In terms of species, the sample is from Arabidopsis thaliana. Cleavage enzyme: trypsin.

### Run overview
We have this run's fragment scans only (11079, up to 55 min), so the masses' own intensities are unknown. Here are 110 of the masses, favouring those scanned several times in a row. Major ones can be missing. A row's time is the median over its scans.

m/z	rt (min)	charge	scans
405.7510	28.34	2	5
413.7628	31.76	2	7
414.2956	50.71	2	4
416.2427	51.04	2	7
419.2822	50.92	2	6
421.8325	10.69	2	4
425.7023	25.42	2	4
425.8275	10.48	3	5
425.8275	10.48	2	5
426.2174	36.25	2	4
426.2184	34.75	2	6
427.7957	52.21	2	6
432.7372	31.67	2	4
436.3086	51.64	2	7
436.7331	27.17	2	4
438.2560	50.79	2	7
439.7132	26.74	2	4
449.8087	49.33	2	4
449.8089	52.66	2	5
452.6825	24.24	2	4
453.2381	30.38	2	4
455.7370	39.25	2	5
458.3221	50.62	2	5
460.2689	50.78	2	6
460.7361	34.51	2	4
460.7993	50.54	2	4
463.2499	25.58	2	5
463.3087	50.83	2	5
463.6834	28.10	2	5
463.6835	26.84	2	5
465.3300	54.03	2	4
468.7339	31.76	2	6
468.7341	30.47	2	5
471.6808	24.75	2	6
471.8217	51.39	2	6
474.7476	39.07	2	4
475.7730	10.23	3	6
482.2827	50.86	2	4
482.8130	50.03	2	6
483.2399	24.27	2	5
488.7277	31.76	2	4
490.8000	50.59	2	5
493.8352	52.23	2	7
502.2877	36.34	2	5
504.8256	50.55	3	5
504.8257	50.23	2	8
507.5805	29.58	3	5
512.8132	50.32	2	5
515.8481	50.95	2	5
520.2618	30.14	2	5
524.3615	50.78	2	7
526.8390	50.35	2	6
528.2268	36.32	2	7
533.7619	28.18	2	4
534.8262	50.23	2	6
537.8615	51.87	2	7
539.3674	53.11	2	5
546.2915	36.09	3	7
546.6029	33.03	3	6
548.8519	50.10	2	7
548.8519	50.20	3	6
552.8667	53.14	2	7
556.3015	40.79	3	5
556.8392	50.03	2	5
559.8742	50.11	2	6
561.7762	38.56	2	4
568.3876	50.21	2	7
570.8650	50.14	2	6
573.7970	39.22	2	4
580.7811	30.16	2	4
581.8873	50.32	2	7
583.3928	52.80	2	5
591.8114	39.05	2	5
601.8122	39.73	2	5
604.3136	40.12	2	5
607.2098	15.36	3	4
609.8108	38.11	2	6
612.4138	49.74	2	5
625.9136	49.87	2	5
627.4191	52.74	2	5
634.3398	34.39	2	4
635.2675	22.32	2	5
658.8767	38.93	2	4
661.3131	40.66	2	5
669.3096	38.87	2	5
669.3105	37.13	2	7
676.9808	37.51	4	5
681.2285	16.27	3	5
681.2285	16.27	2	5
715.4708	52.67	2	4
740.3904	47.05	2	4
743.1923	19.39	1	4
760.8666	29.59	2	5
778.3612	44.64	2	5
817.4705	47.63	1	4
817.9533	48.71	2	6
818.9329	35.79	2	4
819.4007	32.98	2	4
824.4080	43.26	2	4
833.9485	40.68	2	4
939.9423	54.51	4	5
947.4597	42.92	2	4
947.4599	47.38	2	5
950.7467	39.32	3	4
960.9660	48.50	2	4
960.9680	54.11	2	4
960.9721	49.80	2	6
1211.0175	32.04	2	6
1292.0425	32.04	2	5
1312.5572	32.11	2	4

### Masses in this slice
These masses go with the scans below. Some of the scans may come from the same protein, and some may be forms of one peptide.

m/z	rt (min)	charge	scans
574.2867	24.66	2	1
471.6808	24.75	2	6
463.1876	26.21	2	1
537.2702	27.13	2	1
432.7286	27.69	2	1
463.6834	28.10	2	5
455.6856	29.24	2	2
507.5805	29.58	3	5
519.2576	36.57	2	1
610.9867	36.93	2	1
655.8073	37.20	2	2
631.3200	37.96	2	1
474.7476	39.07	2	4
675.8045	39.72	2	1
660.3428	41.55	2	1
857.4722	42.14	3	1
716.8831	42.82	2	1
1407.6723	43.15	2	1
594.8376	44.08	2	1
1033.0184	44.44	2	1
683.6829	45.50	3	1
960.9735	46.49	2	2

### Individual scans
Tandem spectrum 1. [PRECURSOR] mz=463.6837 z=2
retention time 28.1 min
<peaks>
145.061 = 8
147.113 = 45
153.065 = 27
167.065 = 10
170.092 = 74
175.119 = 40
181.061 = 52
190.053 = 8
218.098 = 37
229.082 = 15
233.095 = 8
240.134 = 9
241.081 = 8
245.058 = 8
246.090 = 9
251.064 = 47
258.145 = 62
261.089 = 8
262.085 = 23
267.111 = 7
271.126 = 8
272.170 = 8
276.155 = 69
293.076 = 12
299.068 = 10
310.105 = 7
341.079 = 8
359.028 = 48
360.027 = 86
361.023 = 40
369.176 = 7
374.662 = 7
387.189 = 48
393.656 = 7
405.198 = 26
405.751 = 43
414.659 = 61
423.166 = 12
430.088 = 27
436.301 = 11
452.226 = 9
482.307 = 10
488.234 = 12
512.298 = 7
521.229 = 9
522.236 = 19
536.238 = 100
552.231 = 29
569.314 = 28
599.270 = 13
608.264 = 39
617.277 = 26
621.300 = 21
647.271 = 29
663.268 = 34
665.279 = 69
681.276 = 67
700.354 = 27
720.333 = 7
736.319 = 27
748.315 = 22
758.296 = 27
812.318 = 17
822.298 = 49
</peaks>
Fragment assignments:
y1 147.113
y2 276.155
y3 405.198
y4 536.238
y5 665.279
y6 812.318
b2 262.085
y2-H2O 258.145
y3-H2O 387.189
y5-H2O 647.271
y6-CH4SO 748.315
b2-NH3 245.058
First choice: NM[Oxidation]EMEEK - 0.95
From: SNF1-related protein kinase catalytic subunit alpha KIN10 (KIN10, Q38997) (or a close relative)

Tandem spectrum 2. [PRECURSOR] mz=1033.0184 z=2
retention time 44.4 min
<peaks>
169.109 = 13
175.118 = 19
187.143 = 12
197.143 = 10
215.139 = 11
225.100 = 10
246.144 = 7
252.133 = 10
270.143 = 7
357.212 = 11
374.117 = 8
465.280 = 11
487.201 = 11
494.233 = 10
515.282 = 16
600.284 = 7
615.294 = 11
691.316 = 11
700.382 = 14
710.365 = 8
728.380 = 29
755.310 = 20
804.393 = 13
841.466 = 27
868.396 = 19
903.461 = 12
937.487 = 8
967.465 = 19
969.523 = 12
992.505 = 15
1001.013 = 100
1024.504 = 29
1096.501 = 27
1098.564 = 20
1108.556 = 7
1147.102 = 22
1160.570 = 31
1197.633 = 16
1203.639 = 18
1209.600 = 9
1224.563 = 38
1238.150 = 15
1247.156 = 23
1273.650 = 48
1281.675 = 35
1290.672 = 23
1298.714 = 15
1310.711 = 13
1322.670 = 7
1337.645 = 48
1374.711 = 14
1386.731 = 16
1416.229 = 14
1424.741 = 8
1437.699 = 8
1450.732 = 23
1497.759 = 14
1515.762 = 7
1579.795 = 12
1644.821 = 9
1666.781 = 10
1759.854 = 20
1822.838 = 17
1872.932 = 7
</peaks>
Fragment assignments:
y1 175.118
y4 494.233
y6 755.310
y7 868.396
y8 967.465
y9 1096.501
y10 1224.563
y11 1337.645
y12 1450.732
b3 357.212
b5 615.294
b6 728.380
b7 841.466
b8 969.523
b9 1098.564
b10 1197.633
b11 1310.711
y6-CH4SO 691.316
y7-CH4SO 804.393
y8-CH4SO 903.461
y10-CH4SO 1160.570
y11-CH4SO 1273.650
y12-CH4SO 1386.731
y14-CH4SO 1644.821
y15-CH4SO 1759.854
y16-CH4SO 1872.932
b6-H2O 710.365
a6 700.382
prec-CH4SO^2 1001.013
prec-NH3^2 1024.504
internal DEE 374.117
internal IDEE 487.201
First choice: KIDEEILQEVINM[Oxidation]GFDR - 0.99
From: SNF1-related protein kinase catalytic subunit alpha KIN10 (KIN10, Q38997)

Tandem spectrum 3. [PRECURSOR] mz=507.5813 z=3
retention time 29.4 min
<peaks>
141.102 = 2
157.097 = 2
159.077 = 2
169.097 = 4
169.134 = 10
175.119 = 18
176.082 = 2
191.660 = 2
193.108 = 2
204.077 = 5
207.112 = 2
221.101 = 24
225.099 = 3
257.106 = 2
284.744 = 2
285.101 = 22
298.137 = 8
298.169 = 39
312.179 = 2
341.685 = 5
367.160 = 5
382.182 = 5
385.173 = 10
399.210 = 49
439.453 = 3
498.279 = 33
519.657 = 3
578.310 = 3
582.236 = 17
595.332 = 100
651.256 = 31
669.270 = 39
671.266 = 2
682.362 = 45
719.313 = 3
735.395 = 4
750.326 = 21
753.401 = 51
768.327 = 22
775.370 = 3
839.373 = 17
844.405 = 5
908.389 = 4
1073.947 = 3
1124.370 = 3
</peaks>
Fragment assignments:
y1 175.119
y2 312.179
y3 399.210
y4 498.279
y5 595.332
y5^2 298.169
y6 682.362
y6^2 341.685
y7 753.401
b2 285.101
b5 582.236
b6 669.270
b7 768.327
b8 839.373
y3-NH3 382.182
y5-NH3 578.310
y7-H2O 735.395
b6-H2O 651.256
b7-H2O 750.326
b8-CH4SO 775.370
b9-H2O 908.389
a2 257.106
internal PA-CO 141.102
internal AS 159.077
internal PA 169.097
internal SH 225.099
internal PAES 385.173
First choice: M[Oxidation]HPAESVASPVSHR - 0.98
From: SNF1-related protein kinase catalytic subunit alpha KIN10 (KIN10, Q38997)

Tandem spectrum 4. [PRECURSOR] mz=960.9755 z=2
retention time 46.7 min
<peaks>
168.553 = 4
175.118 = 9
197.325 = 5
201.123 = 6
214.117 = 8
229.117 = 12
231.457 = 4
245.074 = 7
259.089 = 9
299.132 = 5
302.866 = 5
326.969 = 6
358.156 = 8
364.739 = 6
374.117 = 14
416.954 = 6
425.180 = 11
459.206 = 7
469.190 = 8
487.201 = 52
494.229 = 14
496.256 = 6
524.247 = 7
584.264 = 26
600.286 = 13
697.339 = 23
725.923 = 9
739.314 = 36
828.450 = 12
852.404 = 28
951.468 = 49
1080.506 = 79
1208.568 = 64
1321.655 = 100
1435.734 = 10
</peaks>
Fragment assignments:
y1 175.118
y4 494.229
y6 739.314
y7 852.404
y8 951.468
y9 1080.506
y10 1208.568
y11 1321.655
b2 229.117
b3 358.156
b4 487.201
b5 600.286
b4-H2O 469.190
a2 201.123
a4 459.206
internal DE 245.074
internal EE 259.089
internal DEE 374.117
First choice: IDEEILQEVINMGFDR - 0.99
From: SNF1-related protein kinase catalytic subunit alpha KIN10 (KIN10, Q38997)

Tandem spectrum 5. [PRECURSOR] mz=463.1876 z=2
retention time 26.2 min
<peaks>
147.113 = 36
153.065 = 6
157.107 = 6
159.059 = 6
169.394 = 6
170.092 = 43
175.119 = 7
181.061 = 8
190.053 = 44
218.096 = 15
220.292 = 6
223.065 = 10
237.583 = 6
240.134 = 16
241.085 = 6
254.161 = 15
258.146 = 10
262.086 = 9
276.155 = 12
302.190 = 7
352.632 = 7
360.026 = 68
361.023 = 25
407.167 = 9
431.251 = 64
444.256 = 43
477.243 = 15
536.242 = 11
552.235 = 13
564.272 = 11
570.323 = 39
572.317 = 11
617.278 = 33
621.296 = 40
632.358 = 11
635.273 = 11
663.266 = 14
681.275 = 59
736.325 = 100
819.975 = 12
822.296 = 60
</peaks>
Fragment assignments:
y1 175.119
y5 477.243
y6 564.272
y7 621.296
y8 736.325
b1 190.053
y1-H2O 157.107
First choice: [Acetyl]-M[Oxidation]DGSGTGSR - 0.99
From: SNF1-related protein kinase catalytic subunit alpha KIN10 (KIN10, Q38997)

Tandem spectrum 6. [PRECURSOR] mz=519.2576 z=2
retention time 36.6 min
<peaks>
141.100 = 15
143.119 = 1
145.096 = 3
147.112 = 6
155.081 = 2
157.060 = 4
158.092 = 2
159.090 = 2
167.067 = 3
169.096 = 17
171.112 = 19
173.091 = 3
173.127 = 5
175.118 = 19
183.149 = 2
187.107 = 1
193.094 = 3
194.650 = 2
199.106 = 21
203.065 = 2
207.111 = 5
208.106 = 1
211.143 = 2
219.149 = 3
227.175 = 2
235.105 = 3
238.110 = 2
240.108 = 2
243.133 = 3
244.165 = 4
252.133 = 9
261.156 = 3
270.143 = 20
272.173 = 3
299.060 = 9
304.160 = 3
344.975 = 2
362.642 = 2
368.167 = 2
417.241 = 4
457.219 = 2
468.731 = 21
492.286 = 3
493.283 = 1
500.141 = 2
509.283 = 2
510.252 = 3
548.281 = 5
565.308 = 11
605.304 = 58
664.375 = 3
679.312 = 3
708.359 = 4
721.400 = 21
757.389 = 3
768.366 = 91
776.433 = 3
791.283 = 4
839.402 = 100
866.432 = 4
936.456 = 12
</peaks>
Fragment assignments:
y1 175.118
y2 304.160
y3 417.241
y4 548.281
y5 605.304
y6 768.366
y7 839.402
y8 936.456
y8^2 468.731
b2 199.106
b3 270.143
y1-NH3 158.092
b3-H2O 252.133
a2 171.112
prec-H2O^2 510.252
internal PA-CO 141.100
internal PA 169.096
internal AY-CO 207.111
internal AY 235.105
internal IE 243.133
First choice: TPAYGMIER - 0.99
From: Pentatricopeptide repeat-containing protein At3g15590, mitochondrial (At3g15590, Q9LRP6)

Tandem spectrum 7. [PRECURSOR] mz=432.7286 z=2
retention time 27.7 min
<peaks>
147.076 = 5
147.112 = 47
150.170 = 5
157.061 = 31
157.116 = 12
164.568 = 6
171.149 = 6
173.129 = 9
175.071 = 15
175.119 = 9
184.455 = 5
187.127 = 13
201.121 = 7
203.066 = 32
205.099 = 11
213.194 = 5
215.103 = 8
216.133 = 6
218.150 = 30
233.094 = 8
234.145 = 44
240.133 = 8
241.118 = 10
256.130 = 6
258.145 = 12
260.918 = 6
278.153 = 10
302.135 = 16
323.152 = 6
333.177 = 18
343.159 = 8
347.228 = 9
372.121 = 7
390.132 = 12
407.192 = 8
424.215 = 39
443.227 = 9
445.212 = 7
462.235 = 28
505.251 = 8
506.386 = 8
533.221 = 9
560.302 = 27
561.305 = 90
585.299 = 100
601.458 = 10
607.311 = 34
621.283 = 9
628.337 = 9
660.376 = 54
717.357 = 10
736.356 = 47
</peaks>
Fragment assignments:
y1 147.112
y2 234.145
y3 347.228
y5 607.311
y6 736.356
b2 258.145
y2-H2O 216.133
b2-H2O 240.133
b2-NH3 241.118
prec-NH3^2 424.215
internal EME-H2O 372.121
internal EME 390.132
First choice: KEMEISK - 0.95
From: Lon protease homolog 1, mitochondrial (LON1, P93655)

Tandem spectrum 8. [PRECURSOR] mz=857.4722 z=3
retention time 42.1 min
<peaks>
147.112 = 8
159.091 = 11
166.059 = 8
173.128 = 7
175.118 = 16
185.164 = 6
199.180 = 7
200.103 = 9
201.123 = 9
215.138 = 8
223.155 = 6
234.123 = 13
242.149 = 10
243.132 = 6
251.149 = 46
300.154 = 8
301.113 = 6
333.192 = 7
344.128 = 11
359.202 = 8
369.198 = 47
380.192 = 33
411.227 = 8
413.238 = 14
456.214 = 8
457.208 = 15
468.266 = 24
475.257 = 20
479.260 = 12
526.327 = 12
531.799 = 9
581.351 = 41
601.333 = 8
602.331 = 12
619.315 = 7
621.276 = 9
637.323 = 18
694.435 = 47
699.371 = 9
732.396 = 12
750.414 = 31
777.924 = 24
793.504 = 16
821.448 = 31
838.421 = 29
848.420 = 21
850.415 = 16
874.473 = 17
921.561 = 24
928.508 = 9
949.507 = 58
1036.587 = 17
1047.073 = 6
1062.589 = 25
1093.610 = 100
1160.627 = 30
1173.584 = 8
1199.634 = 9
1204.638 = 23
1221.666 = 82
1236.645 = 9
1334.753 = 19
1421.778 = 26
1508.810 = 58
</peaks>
Fragment assignments:
y1 175.118
y3 369.198
y4 468.266
y5 581.351
y6 694.435
y7 793.504
y8 921.561
y9 1036.587
y10 1093.610
y11 1221.666
y12 1334.753
y13 1421.778
y14 1508.810
y22^2 1160.627
b2 251.149
b3 380.192
b4 479.260
b6 637.323
b7 750.414
b8 821.448
b8^2 411.227
b9 949.507
b9^2 475.257
b10 1062.589
b10^2 531.799
b12 1236.645
y11-NH3 1204.638
y11-H2O^2 602.331
b6-H2O 619.315
b7-H2O 732.396
a2 223.155
internal IS-CO 173.128
internal AQ 200.103
internal IS 201.123
internal TL 215.138
internal QI 242.149
internal QGD 301.113
First choice: LHEVGTLAQISSIQGDQVILVGHR - 0.99
From: Lon protease homolog 1, mitochondrial (LON1, P93655)

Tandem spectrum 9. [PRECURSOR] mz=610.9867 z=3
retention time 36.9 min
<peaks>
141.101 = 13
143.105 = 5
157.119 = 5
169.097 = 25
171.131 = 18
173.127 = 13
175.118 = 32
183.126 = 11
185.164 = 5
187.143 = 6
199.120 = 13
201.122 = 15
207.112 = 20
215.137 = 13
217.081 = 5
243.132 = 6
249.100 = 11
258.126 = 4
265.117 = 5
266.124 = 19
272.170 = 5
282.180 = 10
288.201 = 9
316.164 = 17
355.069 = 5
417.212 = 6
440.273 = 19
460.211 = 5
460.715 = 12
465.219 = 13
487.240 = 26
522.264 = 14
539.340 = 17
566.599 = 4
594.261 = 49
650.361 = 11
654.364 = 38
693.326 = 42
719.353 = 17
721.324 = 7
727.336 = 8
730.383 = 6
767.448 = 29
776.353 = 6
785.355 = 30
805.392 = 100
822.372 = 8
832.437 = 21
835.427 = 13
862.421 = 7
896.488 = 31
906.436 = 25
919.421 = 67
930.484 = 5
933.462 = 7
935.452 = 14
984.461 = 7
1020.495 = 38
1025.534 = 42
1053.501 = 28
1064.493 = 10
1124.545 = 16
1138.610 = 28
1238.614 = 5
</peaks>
Fragment assignments:
y1 175.118
y3 440.273
y4 539.340
y5 654.364
y6 767.448
y7 896.488
y8 1025.534
y9 1138.610
b2 266.124
b4 465.219
b5 594.261
b6 693.326
b8 935.452
b9 1064.493
b2-NH3 249.100
First choice: HQAQEVLEELDVHKR - 0.99
From: Lon protease homolog 1, mitochondrial (LON1, P93655)

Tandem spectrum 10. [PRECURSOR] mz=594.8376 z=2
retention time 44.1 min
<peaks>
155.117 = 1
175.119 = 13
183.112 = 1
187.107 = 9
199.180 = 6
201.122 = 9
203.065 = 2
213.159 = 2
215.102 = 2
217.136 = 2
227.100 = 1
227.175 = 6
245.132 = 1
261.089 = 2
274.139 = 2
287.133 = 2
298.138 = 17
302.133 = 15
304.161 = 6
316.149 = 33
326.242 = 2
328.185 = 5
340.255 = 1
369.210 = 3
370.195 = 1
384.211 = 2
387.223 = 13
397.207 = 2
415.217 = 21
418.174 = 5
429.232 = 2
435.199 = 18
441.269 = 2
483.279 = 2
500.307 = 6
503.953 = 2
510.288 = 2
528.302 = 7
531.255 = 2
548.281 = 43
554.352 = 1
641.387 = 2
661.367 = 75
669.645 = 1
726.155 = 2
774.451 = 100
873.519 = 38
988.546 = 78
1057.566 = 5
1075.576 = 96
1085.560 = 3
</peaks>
Fragment assignments:
y1 175.119
y2 304.161
y3 435.199
y4 548.281
y5 661.367
y6 774.451
y7 873.519
y8 988.546
y9 1075.576
b2 201.122
b3 316.149
b4 415.217
b5 528.302
b6 641.387
y2-NH3 287.133
y3-NH3 418.174
y4-NH3 531.255
y9-H2O 1057.566
b2-H2O 183.112
b3-H2O 298.138
b4-H2O 397.207
b5-H2O 510.288
a4 387.223
a5 500.307
internal DV-CO 187.107
internal LL-CO 199.180
internal SD 203.065
internal VL 213.159
internal DV 215.102
internal LM-CO 217.136
internal LL 227.175
internal LM 245.132
internal ME 261.089
internal SDV 302.133
internal VLL 326.242
internal DVL 328.185
internal LLL 340.255
internal DVLL 441.269
First choice: ISDVLLLMER - 0.99
From: Pentatricopeptide repeat-containing protein At3g15590, mitochondrial (At3g15590, Q9LRP6)

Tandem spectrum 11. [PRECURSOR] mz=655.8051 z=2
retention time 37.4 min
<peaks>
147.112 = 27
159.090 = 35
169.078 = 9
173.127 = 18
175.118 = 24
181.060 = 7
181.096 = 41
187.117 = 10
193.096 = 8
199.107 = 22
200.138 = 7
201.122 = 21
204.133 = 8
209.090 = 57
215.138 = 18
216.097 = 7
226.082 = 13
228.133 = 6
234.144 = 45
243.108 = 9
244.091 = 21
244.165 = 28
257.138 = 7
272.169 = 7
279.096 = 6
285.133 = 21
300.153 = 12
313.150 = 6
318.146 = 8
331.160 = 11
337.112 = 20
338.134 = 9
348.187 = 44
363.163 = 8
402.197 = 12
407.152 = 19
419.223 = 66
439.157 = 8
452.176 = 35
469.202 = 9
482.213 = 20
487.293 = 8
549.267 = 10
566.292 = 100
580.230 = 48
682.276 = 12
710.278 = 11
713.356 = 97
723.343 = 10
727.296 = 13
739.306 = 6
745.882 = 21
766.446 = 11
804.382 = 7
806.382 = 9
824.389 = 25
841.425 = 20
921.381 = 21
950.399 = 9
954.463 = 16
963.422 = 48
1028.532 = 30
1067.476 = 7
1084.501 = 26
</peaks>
Fragment assignments:
y1 147.112
y2 234.144
y3 348.187
y4 419.223
y5 566.292
y6 713.356
y7 841.425
y9 1084.501
b8 963.422
y3-NH3 331.160
y4-NH3 402.197
y5-NH3 549.267
y7-NH3 824.389
y9-NH3 1067.476
b2-H2O 209.090
b3-H2O 338.134
b4-H2O 452.176
b5-H2O 580.230
b6-H2O 727.296
a2 199.107
internal EN-CO 216.097
internal EN-H2O 226.082
internal NQ 243.108
internal EN 244.091
internal PENQ 469.202
First choice: EPENQFFANSK - 0.99
From: Lon protease homolog 1, mitochondrial (LON1, P93655)

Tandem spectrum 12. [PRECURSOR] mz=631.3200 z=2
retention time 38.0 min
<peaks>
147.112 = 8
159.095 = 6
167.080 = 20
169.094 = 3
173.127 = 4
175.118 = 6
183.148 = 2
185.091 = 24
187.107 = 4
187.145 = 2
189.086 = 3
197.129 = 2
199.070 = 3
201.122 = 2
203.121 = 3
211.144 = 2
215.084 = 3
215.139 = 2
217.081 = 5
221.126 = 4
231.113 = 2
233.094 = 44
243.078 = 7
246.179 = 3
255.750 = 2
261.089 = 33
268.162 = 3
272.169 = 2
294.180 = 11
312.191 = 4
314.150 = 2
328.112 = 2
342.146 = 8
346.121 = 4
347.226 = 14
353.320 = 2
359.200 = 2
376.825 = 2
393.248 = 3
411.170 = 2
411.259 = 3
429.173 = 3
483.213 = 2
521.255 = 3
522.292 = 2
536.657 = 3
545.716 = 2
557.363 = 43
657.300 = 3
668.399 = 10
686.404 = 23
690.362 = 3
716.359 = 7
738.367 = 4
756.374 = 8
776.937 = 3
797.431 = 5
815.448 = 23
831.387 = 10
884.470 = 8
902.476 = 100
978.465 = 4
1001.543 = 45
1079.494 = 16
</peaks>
Fragment assignments:
y1 147.112
y2 246.179
y3 347.226
y5 557.363
y6 686.404
y7 815.448
y8 902.476
y9 1001.543
b2 261.089
y6-H2O 668.399
y7-H2O 797.431
y8-H2O 884.470
b2-H2O 243.078
b3-H2O 342.146
b4-H2O 429.173
a2 233.094
internal TV-CO 173.127
internal PL-CO 183.148
internal VS 187.107
internal LT-CO 187.145
internal SE-CO 189.086
internal LT-H2O 197.129
internal SE-H2O 199.070
internal TV 201.122
internal MV-CO 203.121
internal PL 211.144
internal LT 215.139
internal SE 217.081
internal MV 231.113
internal PLT-H2O 294.180
internal PLT 312.191
internal SEE-H2O 328.112
internal SEE 346.121
internal PLTV 411.259
First choice: EMVSEEPLTVK - 0.99
From: Lon protease homolog 1, mitochondrial (LON1, P93655)

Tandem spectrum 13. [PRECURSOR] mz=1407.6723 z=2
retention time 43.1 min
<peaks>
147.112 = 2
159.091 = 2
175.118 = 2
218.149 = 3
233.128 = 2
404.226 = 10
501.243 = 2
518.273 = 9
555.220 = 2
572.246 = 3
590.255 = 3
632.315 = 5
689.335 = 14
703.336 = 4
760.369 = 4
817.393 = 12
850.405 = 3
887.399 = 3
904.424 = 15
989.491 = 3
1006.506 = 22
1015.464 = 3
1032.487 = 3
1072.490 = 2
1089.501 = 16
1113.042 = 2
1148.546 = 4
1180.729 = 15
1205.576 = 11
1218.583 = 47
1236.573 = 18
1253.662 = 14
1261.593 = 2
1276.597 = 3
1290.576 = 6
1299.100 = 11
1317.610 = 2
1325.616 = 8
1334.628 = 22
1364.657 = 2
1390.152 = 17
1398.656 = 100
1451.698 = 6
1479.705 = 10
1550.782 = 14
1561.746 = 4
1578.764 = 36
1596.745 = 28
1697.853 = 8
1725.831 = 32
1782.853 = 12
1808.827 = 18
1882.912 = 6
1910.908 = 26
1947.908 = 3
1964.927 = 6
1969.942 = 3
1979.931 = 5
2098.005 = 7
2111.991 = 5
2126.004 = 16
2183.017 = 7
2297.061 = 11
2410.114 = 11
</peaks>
Fragment assignments:
y1 147.112
y2 218.149
y3 404.226
y4 518.273
y5 632.315
y6 689.335
y7 760.369
y8 817.393
y9 904.424
y10 1032.487
y11 1089.501
y12 1236.573
y15 1596.745
y17 1808.827
y18 1964.927
y19 2111.991
y20^2 1113.042
y22^2 1205.576
b6 590.255
b7 703.336
b8 850.405
b9 1006.506
b11 1218.583
b13 1479.705
b14 1578.764
b15 1725.831
b16 1782.853
b17 1910.908
b20 2126.004
b21 2183.017
b22 2297.061
b24^2 1299.100
b25^2 1334.628
y4-NH3 501.243
y9-NH3 887.399
y10-NH3 1015.464
y18-NH3 1947.908
b6-H2O 572.246
b9-NH3 989.491
b14-NH3 1561.746
b18-H2O 1979.931
b24-NH3^2 1290.576
b25-H2O^2 1325.616
a13 1451.698
a17 1882.912
a20 2098.005
prec-H2O^2 1398.656
imm. W 159.091
First choice: SGPYGQIFRPDNFVFGQSGAGNNWAK - 0.99
From: Tubulin beta-7 chain (TUBB7, P29515) (or a close relative)

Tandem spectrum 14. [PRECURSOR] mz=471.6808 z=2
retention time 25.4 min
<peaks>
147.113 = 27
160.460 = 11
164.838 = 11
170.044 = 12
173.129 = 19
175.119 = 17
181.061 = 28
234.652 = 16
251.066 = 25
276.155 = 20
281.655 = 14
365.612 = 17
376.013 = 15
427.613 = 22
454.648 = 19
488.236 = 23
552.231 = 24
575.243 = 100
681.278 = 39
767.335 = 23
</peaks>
Relative to scan 1, this peptide measures about 15.99 Da heavier. Shared peaks include that scan's y1 and y2. Shifted by that mass: scan 1's y4 to 552.231, y5 to 681.278.
Fragment assignments:
y1 147.113
y2 276.155
y4 552.231
y5 681.278
y4-CH4SO 488.236
First choice: NM[Oxidation]EM[Oxidation]EEK - 0.99
From: SNF1-related protein kinase catalytic subunit alpha KIN10 (KIN10, Q38997) (or a close relative)

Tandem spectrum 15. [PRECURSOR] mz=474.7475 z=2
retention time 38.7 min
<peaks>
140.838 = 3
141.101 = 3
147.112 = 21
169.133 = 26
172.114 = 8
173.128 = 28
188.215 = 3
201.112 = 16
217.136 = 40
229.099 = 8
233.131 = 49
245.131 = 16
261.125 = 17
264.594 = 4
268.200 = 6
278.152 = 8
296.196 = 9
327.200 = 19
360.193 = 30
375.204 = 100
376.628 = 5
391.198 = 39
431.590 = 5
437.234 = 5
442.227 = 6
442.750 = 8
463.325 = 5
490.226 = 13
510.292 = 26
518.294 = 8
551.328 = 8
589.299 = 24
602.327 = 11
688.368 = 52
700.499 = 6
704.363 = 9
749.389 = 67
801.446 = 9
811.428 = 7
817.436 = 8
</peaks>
Fragment assignments:
y1 147.112
y2 278.152
y3 375.204
y4 490.226
y5 589.299
y6 688.368
y7 801.446
b2 261.125
b3 360.193
b3-CH4SO 296.196
b5-CH4SO 510.292
a2 233.131
prec-CH4SO^2 442.750
internal PM 229.099
First choice: M[Oxidation]LVVDPMK - 0.99
From: SNF1-related protein kinase catalytic subunit alpha KIN10 (KIN10, Q38997)

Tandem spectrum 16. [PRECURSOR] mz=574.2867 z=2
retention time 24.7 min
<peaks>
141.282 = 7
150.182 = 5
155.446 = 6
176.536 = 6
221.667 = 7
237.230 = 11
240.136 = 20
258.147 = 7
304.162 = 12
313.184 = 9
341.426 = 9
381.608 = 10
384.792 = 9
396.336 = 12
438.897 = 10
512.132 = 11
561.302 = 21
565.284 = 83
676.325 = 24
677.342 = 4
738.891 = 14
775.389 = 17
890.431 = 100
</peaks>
Fragment assignments:
y2 304.162
y4 561.302
y5 676.325
y6 775.389
y7 890.431
b2 258.147
b2-H2O 240.136
prec-H2O^2 565.284
First choice: EKDVDKEER - 0.90
From: Splicing factor, CC1-like protein (At2g16940, F4ILE1)

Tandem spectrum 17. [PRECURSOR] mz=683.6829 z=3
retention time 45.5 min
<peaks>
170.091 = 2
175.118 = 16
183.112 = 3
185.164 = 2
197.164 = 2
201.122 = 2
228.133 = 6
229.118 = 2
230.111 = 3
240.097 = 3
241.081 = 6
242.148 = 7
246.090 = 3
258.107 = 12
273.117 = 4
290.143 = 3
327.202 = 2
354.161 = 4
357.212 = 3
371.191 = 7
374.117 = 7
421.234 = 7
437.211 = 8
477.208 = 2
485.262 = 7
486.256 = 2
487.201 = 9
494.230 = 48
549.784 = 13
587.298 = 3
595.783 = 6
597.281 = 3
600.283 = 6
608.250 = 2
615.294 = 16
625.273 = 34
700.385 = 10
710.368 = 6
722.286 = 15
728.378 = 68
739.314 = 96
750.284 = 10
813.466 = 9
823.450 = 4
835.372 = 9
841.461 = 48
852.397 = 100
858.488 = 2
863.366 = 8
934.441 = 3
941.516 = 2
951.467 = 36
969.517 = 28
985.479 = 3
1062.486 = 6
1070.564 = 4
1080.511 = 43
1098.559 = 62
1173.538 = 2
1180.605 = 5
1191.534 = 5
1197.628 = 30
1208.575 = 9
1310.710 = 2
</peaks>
Relative to scan 2, this peptide measures about 16.00 Da lighter. Recurring here: that scan's b6, b7, b8, b9, b10, b11, y1 and y4. Shifted by that mass: scan 2's y6 to 739.314, y7 to 852.397, y8 to 951.467, y9 to 1080.511, y10 to 1208.575.
Fragment assignments:
y1 175.118
y2 290.143
y3 437.211
y4 494.230
y5 625.273
y6 739.314
y7 852.397
y8 951.467
y9 1080.511
y10 1208.575
b3 357.212
b4 486.256
b5 615.294
b6 728.378
b7 841.461
b7^2 421.234
b8 969.517
b8^2 485.262
b9 1098.559
b9^2 549.784
b10 1197.628
b11 1310.710
y2-NH3 273.117
y4-NH3 477.208
y5-NH3 608.250
y6-NH3 722.286
y7-NH3 835.372
y8-NH3 934.441
y9-H2O 1062.486
y10-NH3 1191.534
y10-H2O^2 595.783
b5-H2O 597.281
b6-H2O 710.368
b7-H2O 823.450
b10-NH3 1180.605
a5 587.298
a6 700.385
a7 813.466
a9 1070.564
internal ID-CO 201.122
internal IN 228.133
internal ID 229.118
internal QE-CO 230.111
internal QE-H2O 240.097
internal LQ 242.148
internal NM 246.090
internal QE 258.107
internal VIN 327.202
internal LQE 371.191
internal DEE 374.117
internal IDEE 487.201
First choice: KIDEEILQEVINMGFDR - 0.99
From: SNF1-related protein kinase catalytic subunit alpha KIN10 (KIN10, Q38997)

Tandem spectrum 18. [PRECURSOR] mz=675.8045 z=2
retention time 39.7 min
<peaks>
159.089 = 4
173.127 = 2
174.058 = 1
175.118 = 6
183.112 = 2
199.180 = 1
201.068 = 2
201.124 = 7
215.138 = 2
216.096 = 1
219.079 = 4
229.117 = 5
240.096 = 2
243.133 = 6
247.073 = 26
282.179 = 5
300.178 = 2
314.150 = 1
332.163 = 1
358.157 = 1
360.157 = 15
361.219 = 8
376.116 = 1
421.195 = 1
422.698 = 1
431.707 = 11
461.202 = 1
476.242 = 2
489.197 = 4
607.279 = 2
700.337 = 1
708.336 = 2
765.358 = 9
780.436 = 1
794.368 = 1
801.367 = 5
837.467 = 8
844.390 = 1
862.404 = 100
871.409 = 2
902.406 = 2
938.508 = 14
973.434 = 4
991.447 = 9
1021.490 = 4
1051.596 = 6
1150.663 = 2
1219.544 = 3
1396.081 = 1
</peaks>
Fragment assignments:
y1 175.118
y3 361.219
y4 476.242
y5 607.279
y6 708.336
y7 765.358
y8 862.404
y8^2 431.707
y9 991.447
y11 1219.544
b2 247.073
b3 360.157
b4 489.197
y8-H2O 844.390
y8-H2O^2 422.698
y9-H2O 973.434
a2 219.079
a3 332.163
a4 461.202
internal DL-CO 201.124
internal LE-CO 215.138
internal DL 229.117
internal LE 243.133
internal DLE 358.157
First choice: MDLEPGTMDSVR - 0.99
From: Tubulin beta-7 chain (TUBB7, P29515) (or a close relative)

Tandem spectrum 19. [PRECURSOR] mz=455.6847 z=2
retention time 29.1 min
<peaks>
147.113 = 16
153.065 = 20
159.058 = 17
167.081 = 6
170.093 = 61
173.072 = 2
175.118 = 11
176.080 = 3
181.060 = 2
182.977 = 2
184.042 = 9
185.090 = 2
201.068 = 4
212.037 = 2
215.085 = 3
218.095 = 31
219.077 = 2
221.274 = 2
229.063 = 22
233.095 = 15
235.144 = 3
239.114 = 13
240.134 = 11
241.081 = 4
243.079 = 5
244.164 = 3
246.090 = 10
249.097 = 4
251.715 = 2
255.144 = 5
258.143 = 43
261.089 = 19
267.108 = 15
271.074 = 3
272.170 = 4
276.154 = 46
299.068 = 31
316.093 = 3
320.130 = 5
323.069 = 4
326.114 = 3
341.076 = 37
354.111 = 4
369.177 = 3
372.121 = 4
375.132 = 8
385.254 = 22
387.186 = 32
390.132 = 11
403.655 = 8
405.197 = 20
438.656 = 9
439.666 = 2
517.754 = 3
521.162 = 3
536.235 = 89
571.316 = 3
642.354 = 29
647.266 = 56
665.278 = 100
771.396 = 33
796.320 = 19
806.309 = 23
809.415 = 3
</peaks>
Compared with scan 1, this peptide measures about 16.00 Da lighter. Recurring here: scan 1's y1, y2, y3, y4 and y5. Moved by the same mass: that scan's b2 to 246.090, y6 to 796.320.
Fragment assignments:
y1 147.113
y2 276.154
y3 405.197
y4 536.235
y5 665.278
y6 796.320
b2 246.090
b3 375.132
y2-H2O 258.143
y3-H2O 387.186
y5-H2O 647.266
b2-NH3 229.063
a2 218.095
internal ME-CO 233.095
internal ME-H2O 243.079
internal ME 261.089
internal EME-H2O 372.121
internal EME 390.132
First choice: NMEMEEK - 0.99
From: SNF1-related protein kinase catalytic subunit alpha KIN10 (KIN10, Q38997) (or a close relative)

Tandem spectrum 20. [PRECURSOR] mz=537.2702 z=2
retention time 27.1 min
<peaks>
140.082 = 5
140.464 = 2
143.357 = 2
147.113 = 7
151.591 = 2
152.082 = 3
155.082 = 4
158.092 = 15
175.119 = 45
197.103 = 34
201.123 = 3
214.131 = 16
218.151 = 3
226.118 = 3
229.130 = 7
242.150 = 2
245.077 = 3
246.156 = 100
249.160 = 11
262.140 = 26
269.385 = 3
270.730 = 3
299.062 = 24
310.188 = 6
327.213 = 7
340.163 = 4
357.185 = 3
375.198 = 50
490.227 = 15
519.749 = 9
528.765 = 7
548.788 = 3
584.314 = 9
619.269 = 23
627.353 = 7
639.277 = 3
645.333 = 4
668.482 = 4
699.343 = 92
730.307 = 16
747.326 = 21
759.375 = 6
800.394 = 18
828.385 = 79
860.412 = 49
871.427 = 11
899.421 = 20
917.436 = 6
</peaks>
Fragment assignments:
y1 175.119
y2 246.156
y3 375.198
y4 490.227
y5 619.269
y6 747.326
y7 860.412
b2 214.131
b3 327.213
b5 584.314
b6 699.343
b7 828.385
b8 899.421
y1-NH3 158.092
y2-NH3 229.130
y3-H2O 357.185
y6-NH3 730.307
b2-NH3 197.103
b3-NH3 310.188
a7 800.394
a8 871.427
internal LQ 242.150
internal ED 245.077
First choice: GRLQEDEAR - 0.99
From: SNF1-related protein kinase catalytic subunit alpha KIN10 (KIN10, Q38997) (or a close relative)

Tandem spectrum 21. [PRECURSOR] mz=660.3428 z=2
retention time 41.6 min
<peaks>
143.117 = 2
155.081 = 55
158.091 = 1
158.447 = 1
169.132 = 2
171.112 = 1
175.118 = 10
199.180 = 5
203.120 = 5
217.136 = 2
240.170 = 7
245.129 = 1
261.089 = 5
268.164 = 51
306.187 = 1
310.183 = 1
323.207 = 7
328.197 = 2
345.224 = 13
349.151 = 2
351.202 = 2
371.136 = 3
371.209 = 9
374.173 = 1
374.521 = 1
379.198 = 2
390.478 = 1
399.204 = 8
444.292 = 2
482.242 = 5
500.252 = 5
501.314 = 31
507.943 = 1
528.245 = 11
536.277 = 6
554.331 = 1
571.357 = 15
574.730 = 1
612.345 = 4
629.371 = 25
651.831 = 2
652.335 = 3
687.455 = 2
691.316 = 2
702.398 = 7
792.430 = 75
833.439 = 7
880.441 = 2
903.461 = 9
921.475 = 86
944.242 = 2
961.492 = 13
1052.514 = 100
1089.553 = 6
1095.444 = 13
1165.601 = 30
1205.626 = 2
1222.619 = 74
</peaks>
Fragment assignments:
y1 175.118
y3 345.224
y4 444.292
y5 501.314
y6 629.371
y7 792.430
y8 921.475
y9 1052.514
y10 1165.601
y11 1222.619
b2 155.081
b3 268.164
b4 399.204
b5 528.245
b6 691.316
y1-NH3 158.091
y3-NH3 328.197
y6-NH3 612.345
y8-H2O 903.461
a3 240.170
a4 371.209
a5 500.252
prec-NH3^2 651.831
internal GL-CO 143.117
internal GL 171.112
internal LM-CO 217.136
internal LM 245.129
internal ME 261.089
internal YQG 349.151
internal LME 374.173
prec-NH3^2 13C 652.335
First choice: PGLMEYQGVGLR - 0.99
From: SNF1-related protein kinase catalytic subunit alpha KIN10 (KIN10, Q38997)

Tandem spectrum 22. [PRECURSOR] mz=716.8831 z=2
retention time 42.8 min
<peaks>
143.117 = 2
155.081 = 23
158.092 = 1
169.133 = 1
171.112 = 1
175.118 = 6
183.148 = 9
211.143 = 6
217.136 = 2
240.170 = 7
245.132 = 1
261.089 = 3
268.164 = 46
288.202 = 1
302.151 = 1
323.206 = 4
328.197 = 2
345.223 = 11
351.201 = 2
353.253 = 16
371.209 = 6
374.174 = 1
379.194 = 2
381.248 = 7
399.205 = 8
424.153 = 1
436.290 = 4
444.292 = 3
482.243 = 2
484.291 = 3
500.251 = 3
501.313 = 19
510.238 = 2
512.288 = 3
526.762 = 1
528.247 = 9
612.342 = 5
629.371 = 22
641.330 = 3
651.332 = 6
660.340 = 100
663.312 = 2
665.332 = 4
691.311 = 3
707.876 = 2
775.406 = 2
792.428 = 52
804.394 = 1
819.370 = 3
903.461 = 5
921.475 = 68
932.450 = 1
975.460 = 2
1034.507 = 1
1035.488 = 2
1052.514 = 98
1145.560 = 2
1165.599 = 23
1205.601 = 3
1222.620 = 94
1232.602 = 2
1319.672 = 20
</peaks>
Against scan 21, the neutral mass is about 113.08 Da heavier. Shared peaks include scan 21's y4, y5, y6, y7, y8, y9, y10 and y11. Moved by the same mass: scan 21's b2 to 268.164 (b3 here), b3 to 381.248 (b4 here), b4 to 512.288 (b5 here), b5 to 641.330 (b6 here), b6 to 804.394 (b7 here).
Fragment assignments:
y1 175.118
y2 288.202
y3 345.223
y4 444.292
y5 501.313
y6 629.371
y7 792.428
y8 921.475
y9 1052.514
y9^2 526.762
y10 1165.599
y11 1222.620
y12 1319.672
y12^2 660.340
b2 211.143
b3 268.164
b4 381.248
b5 512.288
b6 641.330
b7 804.394
b8 932.450
b11 1145.560
y1-NH3 158.092
y3-NH3 328.197
y5-NH3 484.291
y6-NH3 612.342
y7-NH3 775.406
y8-H2O 903.461
y9-H2O 1034.507
y9-NH3 1035.488
y11-NH3 1205.601
y12-H2O^2 651.332
a2 183.148
a3 240.170
a4 353.253
prec-H2O^2 707.876
internal GL-CO 143.117
internal PG 155.081
internal GL 171.112
internal LM-CO 217.136
internal LM 245.132
internal ME 261.089
internal GLM 302.151
internal LME 374.174
internal PGLM 399.205
internal MEY 424.153
internal PGLME 528.247
internal PGLMEY 691.311
First choice: LPGLMEYQGVGLR - 0.99
From: SNF1-related protein kinase catalytic subunit alpha KIN10 (KIN10, Q38997)

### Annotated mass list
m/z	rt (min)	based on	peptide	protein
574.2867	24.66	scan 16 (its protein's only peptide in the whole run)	EKDVDKEER	Splicing factor, CC1-like protein (F4ILE1) (rests on one peptide)
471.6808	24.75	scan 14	NM[Oxidation]EM[Oxidation]EEK	KIN10 (or a close relative)
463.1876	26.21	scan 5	[Acetyl]-M[Oxidation]DGSGTGSR	KIN10
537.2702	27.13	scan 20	GRLQEDEAR	KIN10 (or a close relative)
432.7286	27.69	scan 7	KEMEISK	LON1
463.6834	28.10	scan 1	NM[Oxidation]EMEEK	KIN10 (or a close relative)
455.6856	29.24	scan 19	NMEMEEK	KIN10 (or a close relative)
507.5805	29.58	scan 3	M[Oxidation]HPAESVASPVSHR	KIN10
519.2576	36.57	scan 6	TPAYGMIER	At3g15590
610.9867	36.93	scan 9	HQAQEVLEELDVHKR	LON1
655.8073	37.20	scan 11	EPENQFFANSK	LON1
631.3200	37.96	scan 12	EMVSEEPLTVK	LON1
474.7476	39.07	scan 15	M[Oxidation]LVVDPMK	KIN10
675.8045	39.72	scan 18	MDLEPGTMDSVR	TUBB7 (or a close relative)
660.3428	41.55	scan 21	PGLMEYQGVGLR	KIN10
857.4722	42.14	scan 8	LHEVGTLAQISSIQGDQVILVGHR	LON1
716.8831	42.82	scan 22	LPGLMEYQGVGLR	KIN10
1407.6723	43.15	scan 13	SGPYGQIFRPDNFVFGQSGAGNNWAK	TUBB7 (or a close relative)
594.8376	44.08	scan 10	ISDVLLLMER	At3g15590
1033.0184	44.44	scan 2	KIDEEILQEVINM[Oxidation]GFDR	KIN10
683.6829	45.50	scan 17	KIDEEILQEVINMGFDR	KIN10
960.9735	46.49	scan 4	IDEEILQEVINMGFDR	KIN10

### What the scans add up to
- Scans 1, 2, 3, 4, 5, 14, 15, 17, 19, 20, 21 and 22: 9 peptides of SNF1-related protein kinase catalytic subunit alpha KIN10 (KIN10, Q38997). These scans cover residues 1-9, 57-63, 112-120, 251-258, 292-308 and 356-382 of its 512 residues. 2 of the peptides could also come from a close relative.
- Scans 6 and 10: 2 peptides of Pentatricopeptide repeat-containing protein At3g15590, mitochondrial (At3g15590, Q9LRP6). These scans cover residues 295-304 and 569-577 of its 610 residues.
- Scans 7, 8, 9, 11 and 12: 5 peptides of Lon protease homolog 1, mitochondrial (LON1, P93655). These scans cover residues 175-198, 204-214, 283-297, 307-313 and 815-825 of its 940 residues.
- Scans 13 and 18: 2 peptides of Tubulin beta-7 chain (TUBB7, P29515). These scans cover residues 66-103 of its 449 residues. Each could also come from a close relative.